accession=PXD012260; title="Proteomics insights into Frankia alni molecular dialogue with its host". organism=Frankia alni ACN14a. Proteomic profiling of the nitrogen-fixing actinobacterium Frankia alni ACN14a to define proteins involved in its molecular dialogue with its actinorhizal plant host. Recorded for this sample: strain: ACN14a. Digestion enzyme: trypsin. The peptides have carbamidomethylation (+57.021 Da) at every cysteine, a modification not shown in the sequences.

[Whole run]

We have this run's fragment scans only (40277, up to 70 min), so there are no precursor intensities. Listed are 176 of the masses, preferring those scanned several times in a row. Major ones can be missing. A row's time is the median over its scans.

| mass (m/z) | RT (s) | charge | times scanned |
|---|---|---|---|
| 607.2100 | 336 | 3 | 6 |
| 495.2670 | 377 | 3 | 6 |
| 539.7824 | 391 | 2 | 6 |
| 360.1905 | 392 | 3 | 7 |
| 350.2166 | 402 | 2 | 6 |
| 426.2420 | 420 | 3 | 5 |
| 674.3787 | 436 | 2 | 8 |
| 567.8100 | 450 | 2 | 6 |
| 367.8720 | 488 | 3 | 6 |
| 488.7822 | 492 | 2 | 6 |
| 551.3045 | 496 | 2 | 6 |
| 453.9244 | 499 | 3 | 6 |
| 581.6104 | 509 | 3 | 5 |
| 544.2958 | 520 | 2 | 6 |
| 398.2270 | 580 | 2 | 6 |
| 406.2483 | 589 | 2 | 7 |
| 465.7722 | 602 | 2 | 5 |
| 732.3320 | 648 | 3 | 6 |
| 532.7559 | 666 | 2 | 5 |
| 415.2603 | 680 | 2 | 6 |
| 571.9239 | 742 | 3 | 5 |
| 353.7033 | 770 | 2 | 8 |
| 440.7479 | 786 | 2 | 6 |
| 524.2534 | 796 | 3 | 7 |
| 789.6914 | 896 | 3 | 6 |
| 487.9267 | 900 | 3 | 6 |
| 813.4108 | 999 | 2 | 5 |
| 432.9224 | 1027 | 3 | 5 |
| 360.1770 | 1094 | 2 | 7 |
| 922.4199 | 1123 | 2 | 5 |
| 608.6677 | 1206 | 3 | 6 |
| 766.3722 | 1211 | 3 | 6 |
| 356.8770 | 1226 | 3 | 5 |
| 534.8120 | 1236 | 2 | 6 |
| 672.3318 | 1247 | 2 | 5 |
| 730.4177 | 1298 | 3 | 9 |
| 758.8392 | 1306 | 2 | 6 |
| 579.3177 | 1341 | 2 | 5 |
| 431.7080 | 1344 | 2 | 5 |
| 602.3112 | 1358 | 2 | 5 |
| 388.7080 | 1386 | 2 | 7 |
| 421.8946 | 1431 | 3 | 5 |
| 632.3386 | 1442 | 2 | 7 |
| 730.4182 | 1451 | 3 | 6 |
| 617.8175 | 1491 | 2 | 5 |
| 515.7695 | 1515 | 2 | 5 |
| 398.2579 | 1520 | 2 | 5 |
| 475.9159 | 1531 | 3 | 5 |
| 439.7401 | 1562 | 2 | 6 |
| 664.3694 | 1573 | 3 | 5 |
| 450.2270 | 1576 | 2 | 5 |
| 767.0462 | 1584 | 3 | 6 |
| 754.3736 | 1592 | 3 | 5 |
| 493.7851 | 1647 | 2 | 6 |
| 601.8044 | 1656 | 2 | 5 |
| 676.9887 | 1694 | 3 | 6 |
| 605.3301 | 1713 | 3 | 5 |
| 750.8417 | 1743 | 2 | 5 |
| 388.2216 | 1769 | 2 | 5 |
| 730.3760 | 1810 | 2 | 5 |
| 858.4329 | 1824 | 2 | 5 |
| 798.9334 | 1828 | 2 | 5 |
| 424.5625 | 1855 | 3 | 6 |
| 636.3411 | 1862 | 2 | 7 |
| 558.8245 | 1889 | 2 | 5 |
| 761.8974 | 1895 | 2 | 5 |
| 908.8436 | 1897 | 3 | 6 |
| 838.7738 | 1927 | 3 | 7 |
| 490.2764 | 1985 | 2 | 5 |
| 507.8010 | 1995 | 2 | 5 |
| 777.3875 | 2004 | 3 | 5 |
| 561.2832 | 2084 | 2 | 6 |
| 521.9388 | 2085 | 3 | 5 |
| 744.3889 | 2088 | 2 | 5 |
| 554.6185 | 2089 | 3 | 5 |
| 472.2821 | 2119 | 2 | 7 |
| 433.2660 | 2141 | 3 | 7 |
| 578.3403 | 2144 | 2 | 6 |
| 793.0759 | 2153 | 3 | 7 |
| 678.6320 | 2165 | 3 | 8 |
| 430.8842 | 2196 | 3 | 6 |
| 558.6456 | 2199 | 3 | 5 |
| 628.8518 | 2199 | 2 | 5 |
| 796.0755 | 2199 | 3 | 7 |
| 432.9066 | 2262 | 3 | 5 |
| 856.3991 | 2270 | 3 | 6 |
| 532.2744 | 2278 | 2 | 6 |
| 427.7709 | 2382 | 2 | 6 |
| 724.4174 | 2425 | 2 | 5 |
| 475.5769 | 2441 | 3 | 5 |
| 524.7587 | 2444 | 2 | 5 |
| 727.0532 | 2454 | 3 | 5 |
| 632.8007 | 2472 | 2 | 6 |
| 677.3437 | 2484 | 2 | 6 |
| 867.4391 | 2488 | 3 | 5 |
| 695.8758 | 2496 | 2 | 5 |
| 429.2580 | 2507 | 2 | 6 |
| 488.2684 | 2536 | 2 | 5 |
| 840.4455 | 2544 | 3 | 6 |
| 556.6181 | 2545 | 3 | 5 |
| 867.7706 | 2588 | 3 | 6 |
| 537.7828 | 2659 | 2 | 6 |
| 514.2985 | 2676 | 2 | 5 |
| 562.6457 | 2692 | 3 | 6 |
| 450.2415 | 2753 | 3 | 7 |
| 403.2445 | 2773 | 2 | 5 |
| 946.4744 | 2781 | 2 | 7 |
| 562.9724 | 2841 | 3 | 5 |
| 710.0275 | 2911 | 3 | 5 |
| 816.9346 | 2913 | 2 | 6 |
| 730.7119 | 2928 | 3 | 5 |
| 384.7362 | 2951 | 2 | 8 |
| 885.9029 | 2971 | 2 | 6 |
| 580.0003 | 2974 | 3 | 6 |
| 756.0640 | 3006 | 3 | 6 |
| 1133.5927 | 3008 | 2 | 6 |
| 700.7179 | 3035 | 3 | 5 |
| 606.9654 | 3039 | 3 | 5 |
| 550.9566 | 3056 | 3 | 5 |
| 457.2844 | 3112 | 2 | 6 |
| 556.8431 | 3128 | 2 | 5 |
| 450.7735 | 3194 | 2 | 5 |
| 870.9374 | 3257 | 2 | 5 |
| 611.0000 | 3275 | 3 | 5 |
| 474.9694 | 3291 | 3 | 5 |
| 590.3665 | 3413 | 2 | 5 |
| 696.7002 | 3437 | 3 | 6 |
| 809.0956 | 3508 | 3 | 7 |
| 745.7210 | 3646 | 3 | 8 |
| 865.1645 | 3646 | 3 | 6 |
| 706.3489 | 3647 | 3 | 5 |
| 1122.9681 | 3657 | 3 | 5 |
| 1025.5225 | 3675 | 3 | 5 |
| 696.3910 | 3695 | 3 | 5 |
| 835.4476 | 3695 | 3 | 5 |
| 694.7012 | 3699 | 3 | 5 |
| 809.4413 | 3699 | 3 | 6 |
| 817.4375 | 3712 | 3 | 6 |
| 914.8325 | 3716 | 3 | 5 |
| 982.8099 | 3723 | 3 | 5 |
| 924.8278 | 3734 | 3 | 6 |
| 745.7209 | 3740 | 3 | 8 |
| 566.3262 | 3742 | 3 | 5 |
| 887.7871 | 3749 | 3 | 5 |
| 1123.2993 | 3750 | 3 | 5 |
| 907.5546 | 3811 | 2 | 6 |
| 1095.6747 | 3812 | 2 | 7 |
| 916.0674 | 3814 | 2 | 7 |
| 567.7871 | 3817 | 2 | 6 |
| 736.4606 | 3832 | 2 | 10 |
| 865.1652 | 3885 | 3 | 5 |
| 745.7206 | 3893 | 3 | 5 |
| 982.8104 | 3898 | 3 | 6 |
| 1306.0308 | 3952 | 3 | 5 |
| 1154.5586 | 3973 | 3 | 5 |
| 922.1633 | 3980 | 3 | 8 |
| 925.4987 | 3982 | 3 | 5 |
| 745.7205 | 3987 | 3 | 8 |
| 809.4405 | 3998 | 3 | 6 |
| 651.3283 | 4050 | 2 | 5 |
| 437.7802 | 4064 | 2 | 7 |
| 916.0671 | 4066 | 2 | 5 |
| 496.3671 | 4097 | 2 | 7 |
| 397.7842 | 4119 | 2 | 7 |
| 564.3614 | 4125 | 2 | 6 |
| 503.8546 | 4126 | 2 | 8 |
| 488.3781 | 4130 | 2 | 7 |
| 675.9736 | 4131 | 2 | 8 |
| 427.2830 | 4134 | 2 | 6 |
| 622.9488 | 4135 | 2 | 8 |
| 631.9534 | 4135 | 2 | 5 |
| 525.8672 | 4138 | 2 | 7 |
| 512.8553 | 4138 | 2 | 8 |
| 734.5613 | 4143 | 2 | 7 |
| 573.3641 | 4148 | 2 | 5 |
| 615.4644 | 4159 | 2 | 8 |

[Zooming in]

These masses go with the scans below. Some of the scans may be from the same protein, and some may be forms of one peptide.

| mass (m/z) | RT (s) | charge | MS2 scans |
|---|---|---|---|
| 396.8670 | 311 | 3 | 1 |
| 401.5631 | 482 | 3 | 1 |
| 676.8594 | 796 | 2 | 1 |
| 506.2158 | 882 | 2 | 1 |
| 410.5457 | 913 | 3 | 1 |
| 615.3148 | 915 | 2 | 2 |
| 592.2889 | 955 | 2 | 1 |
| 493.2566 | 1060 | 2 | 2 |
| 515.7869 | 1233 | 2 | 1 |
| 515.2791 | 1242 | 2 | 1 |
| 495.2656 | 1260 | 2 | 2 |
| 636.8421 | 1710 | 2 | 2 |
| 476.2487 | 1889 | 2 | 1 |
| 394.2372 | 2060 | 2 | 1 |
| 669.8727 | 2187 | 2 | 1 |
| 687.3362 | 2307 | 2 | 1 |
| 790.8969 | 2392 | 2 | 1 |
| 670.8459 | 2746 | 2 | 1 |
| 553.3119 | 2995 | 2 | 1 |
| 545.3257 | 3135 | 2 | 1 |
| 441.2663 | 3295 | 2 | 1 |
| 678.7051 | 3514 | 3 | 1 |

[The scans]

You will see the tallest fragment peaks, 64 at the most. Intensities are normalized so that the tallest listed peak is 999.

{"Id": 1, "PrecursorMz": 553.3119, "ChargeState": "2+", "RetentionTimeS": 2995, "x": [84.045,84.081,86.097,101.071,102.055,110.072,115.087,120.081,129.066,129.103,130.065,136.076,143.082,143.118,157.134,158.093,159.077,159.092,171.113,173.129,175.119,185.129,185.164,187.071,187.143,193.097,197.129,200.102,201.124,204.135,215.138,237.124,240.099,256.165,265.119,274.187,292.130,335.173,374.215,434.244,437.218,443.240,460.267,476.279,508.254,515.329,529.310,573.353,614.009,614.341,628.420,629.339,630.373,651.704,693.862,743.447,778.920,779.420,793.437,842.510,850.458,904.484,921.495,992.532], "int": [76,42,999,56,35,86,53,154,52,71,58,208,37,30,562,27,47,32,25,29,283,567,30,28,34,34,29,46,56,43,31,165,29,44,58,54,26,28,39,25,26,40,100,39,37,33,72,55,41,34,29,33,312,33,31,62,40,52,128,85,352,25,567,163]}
Match: LAAGYGLWVR, 0.99
Identified fragments:
86.097 → imm. L/I
101.071 → int AG-CO
115.087 → int AA-CO
129.066 → int AG
136.076 → imm. Y
143.082 → int AA
143.118 → int GL-CO
157.134 → a2
158.093 → y1-NH3
159.092 → imm. W
171.113 → int GL
175.119 → y1
185.129 → b2
200.102 → int AAG
256.165 → b3
274.187 → y2
292.130 → int AGY
443.240 → y3-NH3
460.267 → y3
573.353 → y4
630.373 → y5
793.437 → y6
850.458 → y7
921.495 → y8
992.532 → y9

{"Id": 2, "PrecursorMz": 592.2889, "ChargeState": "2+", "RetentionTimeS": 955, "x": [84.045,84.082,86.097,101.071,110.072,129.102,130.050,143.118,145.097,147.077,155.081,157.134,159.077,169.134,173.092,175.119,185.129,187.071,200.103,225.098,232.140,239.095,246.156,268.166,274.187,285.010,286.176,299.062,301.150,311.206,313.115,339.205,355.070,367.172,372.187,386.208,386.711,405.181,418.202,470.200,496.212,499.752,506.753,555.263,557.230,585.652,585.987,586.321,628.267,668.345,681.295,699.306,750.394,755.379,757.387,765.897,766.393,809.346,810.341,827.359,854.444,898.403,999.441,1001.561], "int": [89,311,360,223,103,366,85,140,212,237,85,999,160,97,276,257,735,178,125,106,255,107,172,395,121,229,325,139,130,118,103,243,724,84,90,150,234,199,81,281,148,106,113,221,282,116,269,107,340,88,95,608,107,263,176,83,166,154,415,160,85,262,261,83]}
Match: ALTAQAASHEGQ, 0.99
Identified fragments:
84.045 → imm. E-H2O
86.097 → imm. L/I
101.071 → imm. Q
110.072 → imm. H
130.050 → y1-NH3
145.097 → int TA-CO
147.077 → y1
155.081 → int TA-H2O
157.134 → a2
159.077 → int AS
173.092 → int TA
185.129 → b2
187.071 → y2-NH3
200.103 → int AQ
225.098 → int SH
268.166 → b3-H2O
286.176 → b3
301.150 → int TAQ
339.205 → b4-H2O
367.172 → int AASH
372.187 → int TAQA
405.181 → y8-H2O++
470.200 → y4
557.230 → y5
628.267 → y6
681.295 → y7-H2O
699.306 → y7
809.346 → y8-H2O
810.341 → y8-NH3
827.359 → y8
898.403 → y9
999.441 → y10

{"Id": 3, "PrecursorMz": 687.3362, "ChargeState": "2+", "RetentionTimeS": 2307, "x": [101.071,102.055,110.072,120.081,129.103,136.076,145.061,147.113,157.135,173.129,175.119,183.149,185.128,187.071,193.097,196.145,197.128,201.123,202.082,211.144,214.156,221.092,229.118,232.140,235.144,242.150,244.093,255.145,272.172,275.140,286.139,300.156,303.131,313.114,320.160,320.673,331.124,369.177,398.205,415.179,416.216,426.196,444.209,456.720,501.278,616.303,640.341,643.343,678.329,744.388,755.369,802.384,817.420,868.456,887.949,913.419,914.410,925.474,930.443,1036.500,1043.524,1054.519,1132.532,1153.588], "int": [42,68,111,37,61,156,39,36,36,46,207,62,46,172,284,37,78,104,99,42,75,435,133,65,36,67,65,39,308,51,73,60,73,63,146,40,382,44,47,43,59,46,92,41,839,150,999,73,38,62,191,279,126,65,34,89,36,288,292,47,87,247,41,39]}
Match: GYVEGLDPAAEPR, 0.99
Identified fragments:
102.055 → imm. E
136.076 → imm. Y
175.119 → y1
187.071 → int EG
193.097 → a2
201.123 → int VE-CO
221.092 → b2
229.118 → int VE
255.145 → y2-NH3
272.172 → y2
286.139 → int VEG
300.156 → int EGL
320.160 → b3
320.673 → y6++
369.177 → int PAAE
640.341 → y6
678.329 → p-H2O++
755.369 → y7
868.456 → y8
925.474 → y9
1036.500 → y10-H2O
1054.519 → y10
1153.588 → y11

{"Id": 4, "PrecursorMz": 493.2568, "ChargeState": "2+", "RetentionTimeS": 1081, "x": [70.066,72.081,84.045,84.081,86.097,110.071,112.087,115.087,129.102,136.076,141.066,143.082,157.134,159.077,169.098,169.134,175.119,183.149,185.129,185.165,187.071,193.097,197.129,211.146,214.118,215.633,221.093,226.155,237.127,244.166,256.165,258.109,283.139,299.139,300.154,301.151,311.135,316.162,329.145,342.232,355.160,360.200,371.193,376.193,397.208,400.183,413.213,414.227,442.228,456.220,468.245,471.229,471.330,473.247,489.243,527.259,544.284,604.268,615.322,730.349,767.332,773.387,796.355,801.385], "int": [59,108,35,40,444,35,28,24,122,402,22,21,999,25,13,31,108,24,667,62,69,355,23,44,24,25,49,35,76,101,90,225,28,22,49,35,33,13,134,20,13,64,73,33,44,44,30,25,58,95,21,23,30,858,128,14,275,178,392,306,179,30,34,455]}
Match: ALADAAPGSGR, 0.99
Identified fragments:
70.066 → imm. P
86.097 → imm. L/I
112.087 → imm. R-NH3
115.087 → int AA-CO
143.082 → int AA
157.134 → a2
159.077 → int AD-CO
169.098 → int AP
175.119 → y1
185.129 → b2
187.071 → int AD
237.127 → y5++
256.165 → b3
258.109 → int ADA
300.154 → int LAD
329.145 → int ADAA
355.160 → int DAAP
371.193 → b4
376.193 → y4
442.228 → b5
456.220 → y5-NH3
473.247 → y5
527.259 → y6-NH3
544.284 → y6
615.322 → y7
730.349 → y8
801.385 → y9
Further peaks fit a co-eluting peptide: GYYDEANR (2+, m/z 494.21): b2 221.093, y3 360.200, y4 489.243, y5 604.268, y6 767.332

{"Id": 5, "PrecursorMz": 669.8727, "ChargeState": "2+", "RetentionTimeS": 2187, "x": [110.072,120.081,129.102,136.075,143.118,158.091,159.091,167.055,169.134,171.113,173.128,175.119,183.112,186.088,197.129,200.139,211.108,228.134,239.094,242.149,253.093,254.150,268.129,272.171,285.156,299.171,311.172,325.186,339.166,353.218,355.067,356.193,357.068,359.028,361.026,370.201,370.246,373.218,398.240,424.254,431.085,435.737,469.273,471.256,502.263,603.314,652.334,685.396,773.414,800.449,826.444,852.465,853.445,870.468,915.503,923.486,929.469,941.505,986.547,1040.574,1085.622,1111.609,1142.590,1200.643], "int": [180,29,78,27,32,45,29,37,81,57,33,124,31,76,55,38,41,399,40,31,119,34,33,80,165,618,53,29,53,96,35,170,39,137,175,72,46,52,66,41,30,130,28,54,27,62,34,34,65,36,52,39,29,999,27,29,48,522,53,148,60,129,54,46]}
Match: INAVAPGLTETPR, 0.99
Identified fragments:
143.118 → int AV-CO
158.091 → y1-NH3
171.113 → int AV
175.119 → y1
186.088 → int NA
200.139 → a2
211.108 → b2-NH3
228.134 → b2
242.149 → int AVA
272.171 → y2
285.156 → int NAV
299.171 → b3
325.186 → int VAPG
356.193 → y3-NH3
370.246 → a4
373.218 → y3
398.240 → b4
435.737 → y8++
469.273 → b5
471.256 → y9++
502.263 → y4
603.314 → y5
773.414 → y7
852.465 → y8-H2O
853.445 → y8-NH3
870.468 → y8
923.486 → y9-H2O
941.505 → y9
1040.574 → y10
1111.609 → y11

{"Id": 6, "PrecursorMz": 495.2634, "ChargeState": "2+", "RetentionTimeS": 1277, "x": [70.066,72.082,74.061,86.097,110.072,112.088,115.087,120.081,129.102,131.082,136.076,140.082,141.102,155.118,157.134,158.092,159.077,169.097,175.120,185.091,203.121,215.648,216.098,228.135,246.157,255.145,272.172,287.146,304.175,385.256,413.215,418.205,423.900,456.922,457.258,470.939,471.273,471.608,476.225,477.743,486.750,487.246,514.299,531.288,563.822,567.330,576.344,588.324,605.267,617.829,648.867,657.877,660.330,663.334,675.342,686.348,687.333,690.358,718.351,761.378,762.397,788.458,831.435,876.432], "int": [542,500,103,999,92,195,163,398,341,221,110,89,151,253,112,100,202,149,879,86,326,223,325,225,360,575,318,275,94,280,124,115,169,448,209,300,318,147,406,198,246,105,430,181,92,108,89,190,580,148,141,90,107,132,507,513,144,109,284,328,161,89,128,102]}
Match: FRGDEIPR, 0.99
Identified fragments:
70.066 → imm. P
86.097 → imm. L/I
112.088 → imm. R-NH3
120.081 → imm. F
158.092 → y1-NH3
175.120 → y1
255.145 → y2-NH3
272.172 → y2
304.175 → b2
385.256 → y3
413.215 → y7-NH3++
476.225 → b4
486.750 → p-NH3++
514.299 → y4
605.267 → b5
686.348 → y6
690.358 → a6
718.351 → b6
Further peaks fit a co-eluting peptide: SAGVSGLGEGR (2+, m/z 495.25): b2 159.077, b3 216.098, y4 418.205, y5 531.288, y7 675.342, y9 831.435

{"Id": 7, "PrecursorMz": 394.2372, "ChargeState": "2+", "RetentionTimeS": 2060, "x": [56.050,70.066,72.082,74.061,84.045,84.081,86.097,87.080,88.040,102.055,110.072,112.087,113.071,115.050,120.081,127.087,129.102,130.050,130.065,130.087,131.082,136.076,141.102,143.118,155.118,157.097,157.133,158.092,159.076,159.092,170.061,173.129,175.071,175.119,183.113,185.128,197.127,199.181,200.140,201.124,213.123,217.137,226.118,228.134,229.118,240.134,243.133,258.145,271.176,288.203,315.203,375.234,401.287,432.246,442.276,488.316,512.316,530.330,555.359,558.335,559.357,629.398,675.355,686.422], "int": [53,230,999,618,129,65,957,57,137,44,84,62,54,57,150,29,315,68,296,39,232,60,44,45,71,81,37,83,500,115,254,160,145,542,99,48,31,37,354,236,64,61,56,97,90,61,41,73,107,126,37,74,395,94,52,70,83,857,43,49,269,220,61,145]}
Match: TGVELLR, 0.99
Identified fragments:
72.082 → imm. V
74.061 → a1
84.045 → imm. E-H2O
86.097 → imm. L/I
102.055 → imm. E
112.087 → imm. R-NH3
129.102 → int GV-CO
131.082 → a2
157.097 → int GV
158.092 → y1-NH3
159.076 → b2
175.119 → y1
201.124 → int VE-CO
229.118 → int VE
240.134 → b3-H2O
243.133 → int EL
258.145 → b3
271.176 → y2-NH3
288.203 → y2
315.203 → y5++
401.287 → y3
512.316 → y4-H2O
530.330 → y4
629.398 → y5
686.422 → y6

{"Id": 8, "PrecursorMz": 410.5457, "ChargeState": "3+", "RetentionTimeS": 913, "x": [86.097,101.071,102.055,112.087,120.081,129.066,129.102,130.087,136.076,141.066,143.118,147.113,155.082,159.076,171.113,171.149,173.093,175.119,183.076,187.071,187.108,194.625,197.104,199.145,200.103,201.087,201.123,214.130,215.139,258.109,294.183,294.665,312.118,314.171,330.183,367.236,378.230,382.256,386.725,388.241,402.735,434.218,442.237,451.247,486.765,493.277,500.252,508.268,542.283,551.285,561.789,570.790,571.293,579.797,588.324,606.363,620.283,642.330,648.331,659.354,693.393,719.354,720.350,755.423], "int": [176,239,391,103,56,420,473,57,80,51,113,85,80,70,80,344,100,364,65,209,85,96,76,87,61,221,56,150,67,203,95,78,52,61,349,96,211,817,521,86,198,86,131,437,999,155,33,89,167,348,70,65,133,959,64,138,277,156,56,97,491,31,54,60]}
Match: AGEAEIAAEGRR, 0.99
Identified fragments:
86.097 → imm. L/I
101.071 → a2
102.055 → imm. E
112.087 → imm. R-NH3
129.066 → b2
159.076 → int GE-CO
173.093 → int EA-CO
175.119 → y1
183.076 → int EA-H2O
187.071 → int GE
194.625 → y3++
201.087 → int EA
214.130 → int GR
258.109 → b3
294.665 → y5++
314.171 → int AEI
330.183 → y6++
386.725 → y7++
388.241 → y3
442.237 → y8-H2O++
451.247 → y8++
486.765 → y9++
542.283 → y10-H2O++
551.285 → y10++
570.790 → y11-H2O++
571.293 → y5-NH3
579.797 → y11++
588.324 → y5
642.330 → y6-NH3
659.354 → y6
755.423 → y7-NH3

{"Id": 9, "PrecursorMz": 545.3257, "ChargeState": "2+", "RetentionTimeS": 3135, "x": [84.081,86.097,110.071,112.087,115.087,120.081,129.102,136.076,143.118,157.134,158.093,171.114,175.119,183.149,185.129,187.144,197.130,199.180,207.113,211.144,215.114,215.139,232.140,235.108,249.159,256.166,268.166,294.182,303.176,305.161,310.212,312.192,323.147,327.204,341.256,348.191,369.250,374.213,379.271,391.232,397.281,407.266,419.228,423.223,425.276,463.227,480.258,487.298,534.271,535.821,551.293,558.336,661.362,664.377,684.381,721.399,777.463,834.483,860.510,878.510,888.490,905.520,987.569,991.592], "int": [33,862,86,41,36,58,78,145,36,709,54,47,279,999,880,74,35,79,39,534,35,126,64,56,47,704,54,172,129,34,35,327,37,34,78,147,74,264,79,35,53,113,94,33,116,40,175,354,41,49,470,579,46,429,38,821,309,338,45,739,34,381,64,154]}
Match: ALALYALAAGR, 0.99
Identified fragments:
86.097 → imm. L/I
112.087 → imm. R-NH3
136.076 → imm. Y
157.134 → a2
158.093 → y1-NH3
175.119 → y1
185.129 → b2
207.113 → int YA-CO
215.114 → y2-NH3
232.140 → y2
235.108 → int YA
256.166 → b3
303.176 → y3
327.204 → int ALAA
341.256 → a4
348.191 → int ALY
369.250 → b4
374.213 → y4
419.228 → int ALYA
487.298 → y5
558.336 → y6
721.399 → y7
834.483 → y8
888.490 → y9-NH3
905.520 → y9

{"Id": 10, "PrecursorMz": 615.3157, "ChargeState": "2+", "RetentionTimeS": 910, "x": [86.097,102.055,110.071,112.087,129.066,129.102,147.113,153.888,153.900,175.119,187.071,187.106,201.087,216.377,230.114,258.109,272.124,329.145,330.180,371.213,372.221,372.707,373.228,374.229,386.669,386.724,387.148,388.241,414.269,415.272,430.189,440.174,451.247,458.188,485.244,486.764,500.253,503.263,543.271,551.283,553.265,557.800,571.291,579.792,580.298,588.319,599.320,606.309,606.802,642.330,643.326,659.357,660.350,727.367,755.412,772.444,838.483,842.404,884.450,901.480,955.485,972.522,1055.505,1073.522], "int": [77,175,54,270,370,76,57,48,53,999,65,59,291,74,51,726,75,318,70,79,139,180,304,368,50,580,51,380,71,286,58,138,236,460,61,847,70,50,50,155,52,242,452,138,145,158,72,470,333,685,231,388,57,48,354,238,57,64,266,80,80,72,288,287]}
Same neutral mass as scan 8, at another charge and at about the same time. Shared peaks include scan 8's y5, y6, y6++, y7++, y8++, y9++, y10++ and y11++.
Match: AGEAEIAAEGRR, 0.99
Identified fragments:
86.097 → imm. L/I
102.055 → imm. E
112.087 → imm. R-NH3
129.066 → b2
175.119 → y1
187.071 → int GE
201.087 → int EA
230.114 → a3
258.109 → b3
272.124 → int AAE
329.145 → b4
330.180 → y6++
371.213 → y3-NH3
386.724 → y7++
387.148 → int GEAE
388.241 → y3
440.174 → b5-H2O
451.247 → y8++
458.188 → b5
486.764 → y9++
500.253 → y4-NH3
551.283 → y10++
553.265 → b6-H2O
571.291 → y5-NH3
579.792 → y11++
580.298 → y11++ 13C
588.319 → y5
606.309 → p-H2O++
606.802 → p-NH3++
642.330 → y6-NH3
659.357 → y6
755.412 → y7-NH3
772.444 → y7
884.450 → y8-NH3
901.480 → y8
955.485 → y9-NH3
972.522 → y9
1055.505 → b11

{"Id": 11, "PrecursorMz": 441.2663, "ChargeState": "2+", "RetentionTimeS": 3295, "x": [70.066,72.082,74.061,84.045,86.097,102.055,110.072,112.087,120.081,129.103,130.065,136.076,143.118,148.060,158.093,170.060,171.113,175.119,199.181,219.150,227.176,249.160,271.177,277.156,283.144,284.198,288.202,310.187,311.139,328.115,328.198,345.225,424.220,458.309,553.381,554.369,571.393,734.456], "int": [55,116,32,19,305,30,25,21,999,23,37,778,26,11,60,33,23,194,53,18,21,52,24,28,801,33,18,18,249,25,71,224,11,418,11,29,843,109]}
Match: FYLLGLR, 0.99
Identified fragments:
86.097 → imm. L/I
112.087 → imm. R-NH3
120.081 → imm. F
136.076 → imm. Y
143.118 → int LG-CO
158.093 → y1-NH3
171.113 → int LG
175.119 → y1
199.181 → int LL-CO
227.176 → int LL
249.160 → int YL-CO
271.177 → y2-NH3
277.156 → int YL
283.144 → a2
284.198 → int LLG
288.202 → y2
311.139 → b2
328.198 → y3-NH3
345.225 → y3
424.220 → b3
458.309 → y4
554.369 → y5-NH3
571.393 → y5
734.456 → y6

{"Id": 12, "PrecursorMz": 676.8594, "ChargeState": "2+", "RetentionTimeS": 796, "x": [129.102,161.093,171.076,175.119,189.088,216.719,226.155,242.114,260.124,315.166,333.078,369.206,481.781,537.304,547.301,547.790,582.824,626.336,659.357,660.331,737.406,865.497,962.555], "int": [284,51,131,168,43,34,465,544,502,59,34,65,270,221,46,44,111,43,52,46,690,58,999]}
Match: TSAMPKPTHNIR, 0.99
Identified fragments:
161.093 → a2
171.076 → b2-H2O
175.119 → y1
189.088 → b2
226.155 → int PK
242.114 → b3-H2O
260.124 → b3
369.206 → y6++
481.781 → y8++
547.301 → y9++
582.824 → y10++
626.336 → y11++
737.406 → y6
865.497 → y7
962.555 → y8

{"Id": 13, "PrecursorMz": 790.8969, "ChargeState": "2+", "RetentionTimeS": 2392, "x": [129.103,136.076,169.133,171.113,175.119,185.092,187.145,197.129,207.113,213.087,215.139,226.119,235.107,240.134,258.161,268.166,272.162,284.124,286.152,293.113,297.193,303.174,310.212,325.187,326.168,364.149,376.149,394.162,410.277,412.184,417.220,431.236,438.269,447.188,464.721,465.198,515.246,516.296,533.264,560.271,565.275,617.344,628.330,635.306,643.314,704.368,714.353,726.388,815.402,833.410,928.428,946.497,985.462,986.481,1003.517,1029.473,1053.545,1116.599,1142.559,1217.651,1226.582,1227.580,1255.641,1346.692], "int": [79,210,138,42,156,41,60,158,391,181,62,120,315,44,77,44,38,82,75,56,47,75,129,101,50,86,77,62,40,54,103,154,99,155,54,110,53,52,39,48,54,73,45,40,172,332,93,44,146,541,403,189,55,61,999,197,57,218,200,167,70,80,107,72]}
Match: AYETLGIESTVNQR, 0.99
Identified fragments:
136.076 → imm. Y
171.113 → int LG
175.119 → y1
187.145 → int TL-CO
197.129 → int TL-H2O
207.113 → a2
215.139 → int TL
235.107 → b2
272.162 → int TLG
286.152 → y2-NH3
293.113 → int YE
303.174 → y2
364.149 → b3
376.149 → int YET-H2O
394.162 → int YET
417.220 → y3
447.188 → b4-H2O
465.198 → b4
560.271 → b5-H2O
635.306 → b6
704.368 → y6
815.402 → y7-H2O
833.410 → y7
946.497 → y8
986.481 → y9-NH3
1003.517 → y9
1116.599 → y10
1217.651 → y11
1346.692 → y12

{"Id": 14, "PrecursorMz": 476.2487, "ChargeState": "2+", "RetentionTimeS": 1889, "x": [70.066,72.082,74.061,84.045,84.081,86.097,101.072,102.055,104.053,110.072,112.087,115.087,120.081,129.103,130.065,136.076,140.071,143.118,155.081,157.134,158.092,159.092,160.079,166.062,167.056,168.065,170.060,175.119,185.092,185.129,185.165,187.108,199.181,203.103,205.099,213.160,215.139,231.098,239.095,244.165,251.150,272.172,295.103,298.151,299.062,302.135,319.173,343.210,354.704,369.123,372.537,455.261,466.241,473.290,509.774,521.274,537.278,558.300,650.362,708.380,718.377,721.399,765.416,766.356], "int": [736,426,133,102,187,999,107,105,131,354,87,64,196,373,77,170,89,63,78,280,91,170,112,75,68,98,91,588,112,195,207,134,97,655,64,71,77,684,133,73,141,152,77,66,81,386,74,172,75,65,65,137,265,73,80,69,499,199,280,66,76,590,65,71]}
Match: TEALAFSGR, 0.99
Identified fragments:
74.061 → a1
84.045 → imm. E-H2O
86.097 → imm. L/I
102.055 → imm. E
112.087 → imm. R-NH3
120.081 → imm. F
157.134 → int AL-CO
158.092 → y1-NH3
175.119 → y1
185.129 → int AL
203.103 → a2
231.098 → b2
302.135 → b3
319.173 → y3
466.241 → y4
537.278 → y5
650.362 → y6
721.399 → y7

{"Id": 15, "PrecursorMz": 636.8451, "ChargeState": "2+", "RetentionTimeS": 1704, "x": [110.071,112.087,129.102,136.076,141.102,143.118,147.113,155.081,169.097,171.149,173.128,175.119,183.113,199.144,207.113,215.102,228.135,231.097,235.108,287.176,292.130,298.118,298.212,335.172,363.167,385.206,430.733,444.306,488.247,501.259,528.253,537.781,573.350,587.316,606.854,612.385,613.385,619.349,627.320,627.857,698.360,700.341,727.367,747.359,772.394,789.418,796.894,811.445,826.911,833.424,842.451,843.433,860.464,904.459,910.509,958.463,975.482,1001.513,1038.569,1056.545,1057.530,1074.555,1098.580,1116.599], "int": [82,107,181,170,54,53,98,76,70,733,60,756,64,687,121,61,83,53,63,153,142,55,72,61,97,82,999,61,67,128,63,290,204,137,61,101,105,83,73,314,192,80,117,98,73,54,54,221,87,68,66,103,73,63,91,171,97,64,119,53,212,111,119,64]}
Match: VVVDATDELRR, 0.90
Identified fragments:
112.087 → imm. R-NH3
171.149 → a2
175.119 → y1
199.144 → b2
215.102 → int VD
298.212 → b3
385.206 → int VVDA
430.733 → y7++
444.306 → y3
488.247 → y8++
537.781 → y9++
573.350 → y4
587.316 → y10++
772.394 → y6-NH3
789.418 → y6
842.451 → y7-H2O
843.433 → y7-NH3
860.464 → y7
958.463 → y8-NH3
975.482 → y8
1056.545 → y9-H2O
1057.530 → y9-NH3
1074.555 → y9
1098.580 → b10
Further peaks fit a co-eluting peptide: YAGAVLAVTHDR (2+, m/z 636.84): b2 235.108, b3 292.130, b4 363.167, y4 528.253, y5 627.320, y6 698.360, y7 811.445, y8 910.509, y10 1038.569

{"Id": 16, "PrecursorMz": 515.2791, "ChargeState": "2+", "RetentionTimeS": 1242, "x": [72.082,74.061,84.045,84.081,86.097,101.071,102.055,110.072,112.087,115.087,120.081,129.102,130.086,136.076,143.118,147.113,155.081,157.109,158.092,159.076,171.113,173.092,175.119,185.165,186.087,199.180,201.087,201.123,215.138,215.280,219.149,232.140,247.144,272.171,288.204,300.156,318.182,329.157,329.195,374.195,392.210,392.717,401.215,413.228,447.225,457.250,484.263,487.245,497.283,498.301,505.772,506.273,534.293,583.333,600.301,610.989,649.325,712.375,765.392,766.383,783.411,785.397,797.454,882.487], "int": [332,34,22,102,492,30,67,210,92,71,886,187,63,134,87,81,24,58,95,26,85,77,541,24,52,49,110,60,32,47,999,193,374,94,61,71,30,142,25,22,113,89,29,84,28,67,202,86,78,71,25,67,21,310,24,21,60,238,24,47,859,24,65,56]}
Match: FVAEVATHR, 0.99
Identified fragments:
72.082 → imm. V
74.061 → imm. T
84.045 → imm. E-H2O
102.055 → imm. E
110.072 → imm. H
112.087 → imm. R-NH3
120.081 → imm. F
143.118 → int VA-CO
155.081 → int AT-H2O
157.109 → y1-H2O
158.092 → y1-NH3
171.113 → int VA
173.092 → int AT
175.119 → y1
201.087 → int AE
219.149 → a2
247.144 → b2
300.156 → int VAE
318.182 → b3
392.210 → y7++
413.228 → y3
447.225 → b4
484.263 → y4
506.273 → p-H2O++
583.333 → y5
712.375 → y6
766.383 → y7-NH3
783.411 → y7
882.487 → y8

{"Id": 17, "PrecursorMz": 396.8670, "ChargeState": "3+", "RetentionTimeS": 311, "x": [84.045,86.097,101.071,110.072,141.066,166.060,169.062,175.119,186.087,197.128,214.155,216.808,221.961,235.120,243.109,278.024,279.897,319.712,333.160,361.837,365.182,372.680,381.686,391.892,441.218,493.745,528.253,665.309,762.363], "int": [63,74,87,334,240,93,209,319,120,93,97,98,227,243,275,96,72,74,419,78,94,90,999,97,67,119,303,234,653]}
Match: ANQIPHSHER, 0.99
Identified fragments:
84.045 → imm. E-H2O
86.097 → imm. L/I
101.071 → imm. Q
110.072 → imm. H
169.062 → b2-NH3
175.119 → y1
186.087 → b2
235.120 → int PH
243.109 → int NQ
333.160 → y5++
372.680 → y6-H2O++
381.686 → y6++
441.218 → y3
493.745 → y8-NH3++
528.253 → y4
665.309 → y5
762.363 → y6

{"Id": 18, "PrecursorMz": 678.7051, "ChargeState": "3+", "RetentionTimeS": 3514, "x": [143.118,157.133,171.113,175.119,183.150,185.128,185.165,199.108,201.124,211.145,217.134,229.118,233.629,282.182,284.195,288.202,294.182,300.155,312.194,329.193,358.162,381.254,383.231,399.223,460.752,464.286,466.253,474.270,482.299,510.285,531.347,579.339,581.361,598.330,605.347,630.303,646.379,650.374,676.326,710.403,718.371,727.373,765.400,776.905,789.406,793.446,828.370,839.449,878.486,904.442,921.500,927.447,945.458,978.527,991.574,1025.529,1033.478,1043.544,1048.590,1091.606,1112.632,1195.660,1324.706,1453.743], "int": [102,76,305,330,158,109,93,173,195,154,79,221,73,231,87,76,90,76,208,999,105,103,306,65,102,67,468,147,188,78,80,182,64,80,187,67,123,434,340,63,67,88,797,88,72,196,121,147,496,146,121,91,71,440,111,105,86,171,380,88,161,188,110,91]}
Match: TPLAVVEEFGLIDALHPGR, 0.99
Identified fragments:
157.133 → int LA-CO
171.113 → a2
175.119 → y1
183.150 → int PL-CO
185.128 → int LA
199.108 → b2
211.145 → int PL
233.629 → y4++
282.182 → int PLA
284.195 → a3
294.182 → b3-H2O
300.155 → int IDA
312.194 → b3
329.193 → y3
358.162 → int VEE
383.231 → b4
399.223 → int AVVE
464.286 → b5-H2O
466.253 → y4
482.299 → b5
579.339 → y5
581.361 → b6
598.330 → y11++
650.374 → y6
710.403 → b7
718.371 → y13-H2O++
727.373 → y13++
765.400 → y7
776.905 → y14++
839.449 → b8
878.486 → y8
921.500 → b18-H2O++
991.574 → y9
1025.529 → b10-H2O
1043.544 → b10
1048.590 → y10
1195.660 → y11
1324.706 → y12
1453.743 → y13
Further peaks fit a co-eluting peptide: LDTGVESGSVIGGAFDSLLAK (3+, m/z 679.36): b2 229.118, y5 531.347, y6 646.379, y7 793.446, b10 945.458, y10 978.527, y11 1091.606

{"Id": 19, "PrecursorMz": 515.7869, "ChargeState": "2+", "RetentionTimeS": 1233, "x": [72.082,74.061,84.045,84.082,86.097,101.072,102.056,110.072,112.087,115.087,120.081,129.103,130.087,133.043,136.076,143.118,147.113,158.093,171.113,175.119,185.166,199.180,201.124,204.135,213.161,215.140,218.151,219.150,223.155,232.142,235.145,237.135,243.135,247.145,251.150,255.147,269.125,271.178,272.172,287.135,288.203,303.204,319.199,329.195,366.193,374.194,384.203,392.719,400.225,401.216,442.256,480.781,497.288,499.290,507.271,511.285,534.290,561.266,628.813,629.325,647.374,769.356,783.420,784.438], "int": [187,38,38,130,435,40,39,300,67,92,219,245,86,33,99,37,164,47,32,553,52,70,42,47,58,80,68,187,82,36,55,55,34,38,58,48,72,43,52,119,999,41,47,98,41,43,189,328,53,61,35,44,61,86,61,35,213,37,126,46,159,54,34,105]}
Match: FVHIGSATAK, 0.99
Identified fragments:
72.082 → imm. V
74.061 → imm. T
84.082 → imm. K-NH3
86.097 → imm. L/I
110.072 → imm. H
120.081 → imm. F
129.103 → y1-H2O
130.087 → y1-NH3
143.118 → int IG-CO
147.113 → y1
171.113 → int IG
201.124 → y2-NH3
218.151 → y2
219.150 → a2
223.155 → int HI-CO
237.135 → int VH
247.145 → b2
251.150 → int HI
319.199 → y3
366.193 → b3-H2O
384.203 → b3
392.719 → y8++
442.256 → y9++
497.288 → b4
507.271 → p-NH3++
534.290 → y6
647.374 → y7
784.438 → y8

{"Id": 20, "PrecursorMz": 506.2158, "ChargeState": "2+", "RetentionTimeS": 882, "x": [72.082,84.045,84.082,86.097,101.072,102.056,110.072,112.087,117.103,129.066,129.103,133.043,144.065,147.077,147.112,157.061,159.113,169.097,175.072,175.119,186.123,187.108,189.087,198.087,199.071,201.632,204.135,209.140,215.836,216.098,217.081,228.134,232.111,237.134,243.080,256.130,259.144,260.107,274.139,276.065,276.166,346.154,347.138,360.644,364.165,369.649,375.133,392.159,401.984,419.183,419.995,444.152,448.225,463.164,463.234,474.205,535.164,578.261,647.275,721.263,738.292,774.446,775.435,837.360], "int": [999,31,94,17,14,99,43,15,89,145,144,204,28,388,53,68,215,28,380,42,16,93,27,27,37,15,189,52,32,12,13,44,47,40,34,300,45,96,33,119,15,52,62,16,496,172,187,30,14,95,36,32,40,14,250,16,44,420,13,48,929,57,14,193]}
Match: unknown

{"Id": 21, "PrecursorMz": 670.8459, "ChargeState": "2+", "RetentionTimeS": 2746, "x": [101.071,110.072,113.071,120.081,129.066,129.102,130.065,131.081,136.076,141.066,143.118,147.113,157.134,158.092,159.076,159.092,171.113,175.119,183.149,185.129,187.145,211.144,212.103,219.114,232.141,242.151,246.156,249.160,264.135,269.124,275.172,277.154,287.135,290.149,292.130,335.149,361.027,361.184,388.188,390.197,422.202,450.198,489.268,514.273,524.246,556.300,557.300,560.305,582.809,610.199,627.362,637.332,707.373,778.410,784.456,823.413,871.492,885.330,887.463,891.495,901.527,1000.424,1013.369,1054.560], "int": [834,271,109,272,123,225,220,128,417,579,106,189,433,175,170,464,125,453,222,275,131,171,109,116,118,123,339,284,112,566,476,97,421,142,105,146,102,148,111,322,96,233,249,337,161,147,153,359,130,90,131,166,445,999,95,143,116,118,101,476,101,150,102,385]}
Match: GTQYIAFAVDGAK, 0.99
Identified fragments:
101.071 → imm. Q
120.081 → imm. F
129.066 → int GA
129.102 → y1-H2O
131.081 → a2
136.076 → imm. Y
141.066 → b2-H2O
143.118 → int AV-CO
147.113 → y1
157.134 → int IA-CO
159.076 → b2
171.113 → int AV
185.129 → int IA
219.114 → int AF
249.160 → int YI-CO
264.135 → int QY-CO
269.124 → b3-H2O
275.172 → y3
277.154 → int YI
287.135 → b3
290.149 → int AFA
292.130 → int QY
390.197 → y4
422.202 → a4
450.198 → b4
489.268 → y5
560.305 → y6
582.809 → y11-H2O++
707.373 → y7
778.410 → y8
891.495 → y9
1054.560 → y10

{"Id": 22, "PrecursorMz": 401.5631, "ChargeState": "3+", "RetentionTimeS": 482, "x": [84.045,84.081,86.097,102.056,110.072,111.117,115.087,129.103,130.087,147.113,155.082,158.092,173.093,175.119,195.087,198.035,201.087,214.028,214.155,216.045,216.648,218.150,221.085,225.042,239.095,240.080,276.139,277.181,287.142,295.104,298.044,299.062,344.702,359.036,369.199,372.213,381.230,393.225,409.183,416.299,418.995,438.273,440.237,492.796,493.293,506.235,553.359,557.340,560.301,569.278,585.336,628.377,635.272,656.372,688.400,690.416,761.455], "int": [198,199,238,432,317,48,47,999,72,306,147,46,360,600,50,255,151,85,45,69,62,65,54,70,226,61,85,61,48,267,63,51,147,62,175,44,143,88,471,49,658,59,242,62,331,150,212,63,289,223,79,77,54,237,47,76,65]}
Match: AEQIAHHLKR, 0.99
Identified fragments:
84.045 → imm. E-H2O
84.081 → imm. K-NH3
86.097 → imm. L/I
102.056 → imm. E
110.072 → imm. H
158.092 → y1-NH3
173.093 → a2
175.119 → y1
201.087 → b2
277.181 → y4++
381.230 → y6++
416.299 → y3
493.293 → y8-NH3++
553.359 → y4
690.416 → y5
761.455 → y6
Further peaks fit a co-eluting peptide: HGVDPEEAGHR (3+, m/z 401.85): b2 195.087, y3 369.199, b4 409.183, y4 440.237, b5 506.235, y5 569.278

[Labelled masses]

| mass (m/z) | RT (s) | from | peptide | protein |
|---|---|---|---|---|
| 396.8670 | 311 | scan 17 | ANQIPHSHER | non-specific serine/threonine protein kinase (Q0RCL3) |
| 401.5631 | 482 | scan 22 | AEQIAHHLKR | Nucleoside phosphorylase domain-containing protein (Q0RIW1) |
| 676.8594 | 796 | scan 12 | TSAMPKPTHNIR | Nucleoside phosphorylase domain-containing protein (Q0RIW1) |
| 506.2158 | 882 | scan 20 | no label | - |
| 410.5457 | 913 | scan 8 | AGEAEIAAEGRR | Aminopeptidase N (Q0RQB5) |
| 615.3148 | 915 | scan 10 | AGEAEIAAEGRR | Aminopeptidase N (Q0RQB5) |
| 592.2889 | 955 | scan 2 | ALTAQAASHEGQ | HTH tetR-type domain-containing protein (Q0RMS9) |
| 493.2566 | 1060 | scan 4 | ALADAAPGSGR | Aminopeptidase N (Q0RQB5) |
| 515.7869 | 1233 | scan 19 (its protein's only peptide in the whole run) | FVHIGSATAK | Short chain dehydrogenase (Q0RK37) (rests on one peptide) |
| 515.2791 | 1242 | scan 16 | FVAEVATHR | non-specific serine/threonine protein kinase (Q0RCL3) |
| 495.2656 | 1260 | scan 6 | FRGDEIPR | histidine kinase (Q0RSX8) |
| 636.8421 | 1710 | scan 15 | VVVDATDELRR | Aminopeptidase N (Q0RQB5) |
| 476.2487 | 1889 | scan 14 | TEALAFSGR | PD-(D/E)XK endonuclease-like domain-containing protein (Q0RCY3) |
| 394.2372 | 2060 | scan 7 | TGVELLR | Transcriptional regulator (Q0RLZ6) |
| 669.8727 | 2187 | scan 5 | INAVAPGLTETPR | Ketoreductase, short chain dehydrogenase/reductase family (Q0RTS7) |
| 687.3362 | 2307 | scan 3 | GYVEGLDPAAEPR | PD-(D/E)XK endonuclease-like domain-containing protein (Q0RCY3) |
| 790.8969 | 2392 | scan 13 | AYETLGIESTVNQR | HTH tetR-type domain-containing protein (Q0RMS9) |
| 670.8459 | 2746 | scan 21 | GTQYIAFAVDGAK | histidine kinase (Q0RSX8) |
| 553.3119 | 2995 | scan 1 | LAAGYGLWVR | LuxAB-like Oxygenase (Q0RGA2) |
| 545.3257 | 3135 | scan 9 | ALALYALAAGR | PD-(D/E)XK endonuclease-like domain-containing protein (Q0RCY3) |
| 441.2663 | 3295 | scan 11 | FYLLGLR | Transcriptional regulator (Q0RLZ6) |
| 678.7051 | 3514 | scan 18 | TPLAVVEEFGLIDALHPGR | LuxAB-like Oxygenase (Q0RGA2) |

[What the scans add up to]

- Scans 1 and 18: 2 peptides of LuxAB-like Oxygenase (FRAAL4846, Q0RGA2). These scans cover residues 85-103 and 336-345 of its 434 residues.
- Scans 2 and 13: 2 peptides of HTH tetR-type domain-containing protein (FRAAL2521, Q0RMS9). These scans cover residues 148-161 and 210-221 of its 221 residues.
- Scans 3, 9 and 14: 3 peptides of PD-(D/E)XK endonuclease-like domain-containing protein (FRAAL6067, Q0RCY3). These scans cover residues 100-112, 122-130 and 163-173 of its 269 residues.
- Scans 4, 8, 10 and 15: 3 peptides of Aminopeptidase N (FRAAL1606, Q0RQB5). These scans cover residues 660-670, 723-734 and 851-861 of its 869 residues.
- Scans 6 and 21: 2 peptides of histidine kinase (FRAAL0652, Q0RSX8). These scans cover residues 315-327 and 405-412 of its 560 residues.
- Scans 7 and 11: 2 peptides of Transcriptional regulator (FRAAL2813, Q0RLZ6). These scans cover residues 272-278 and 308-314 of its 490 residues.
- Scans 12 and 22: 2 peptides of Nucleoside phosphorylase domain-containing protein (FRAAL3911, Q0RIW1). These scans cover residues 100-109 and 235-246 of its 362 residues.
- Scans 16 and 17: 2 peptides of non-specific serine/threonine protein kinase (FRAAL6188, Q0RCL3). These scans cover residues 80-98 of its 588 residues.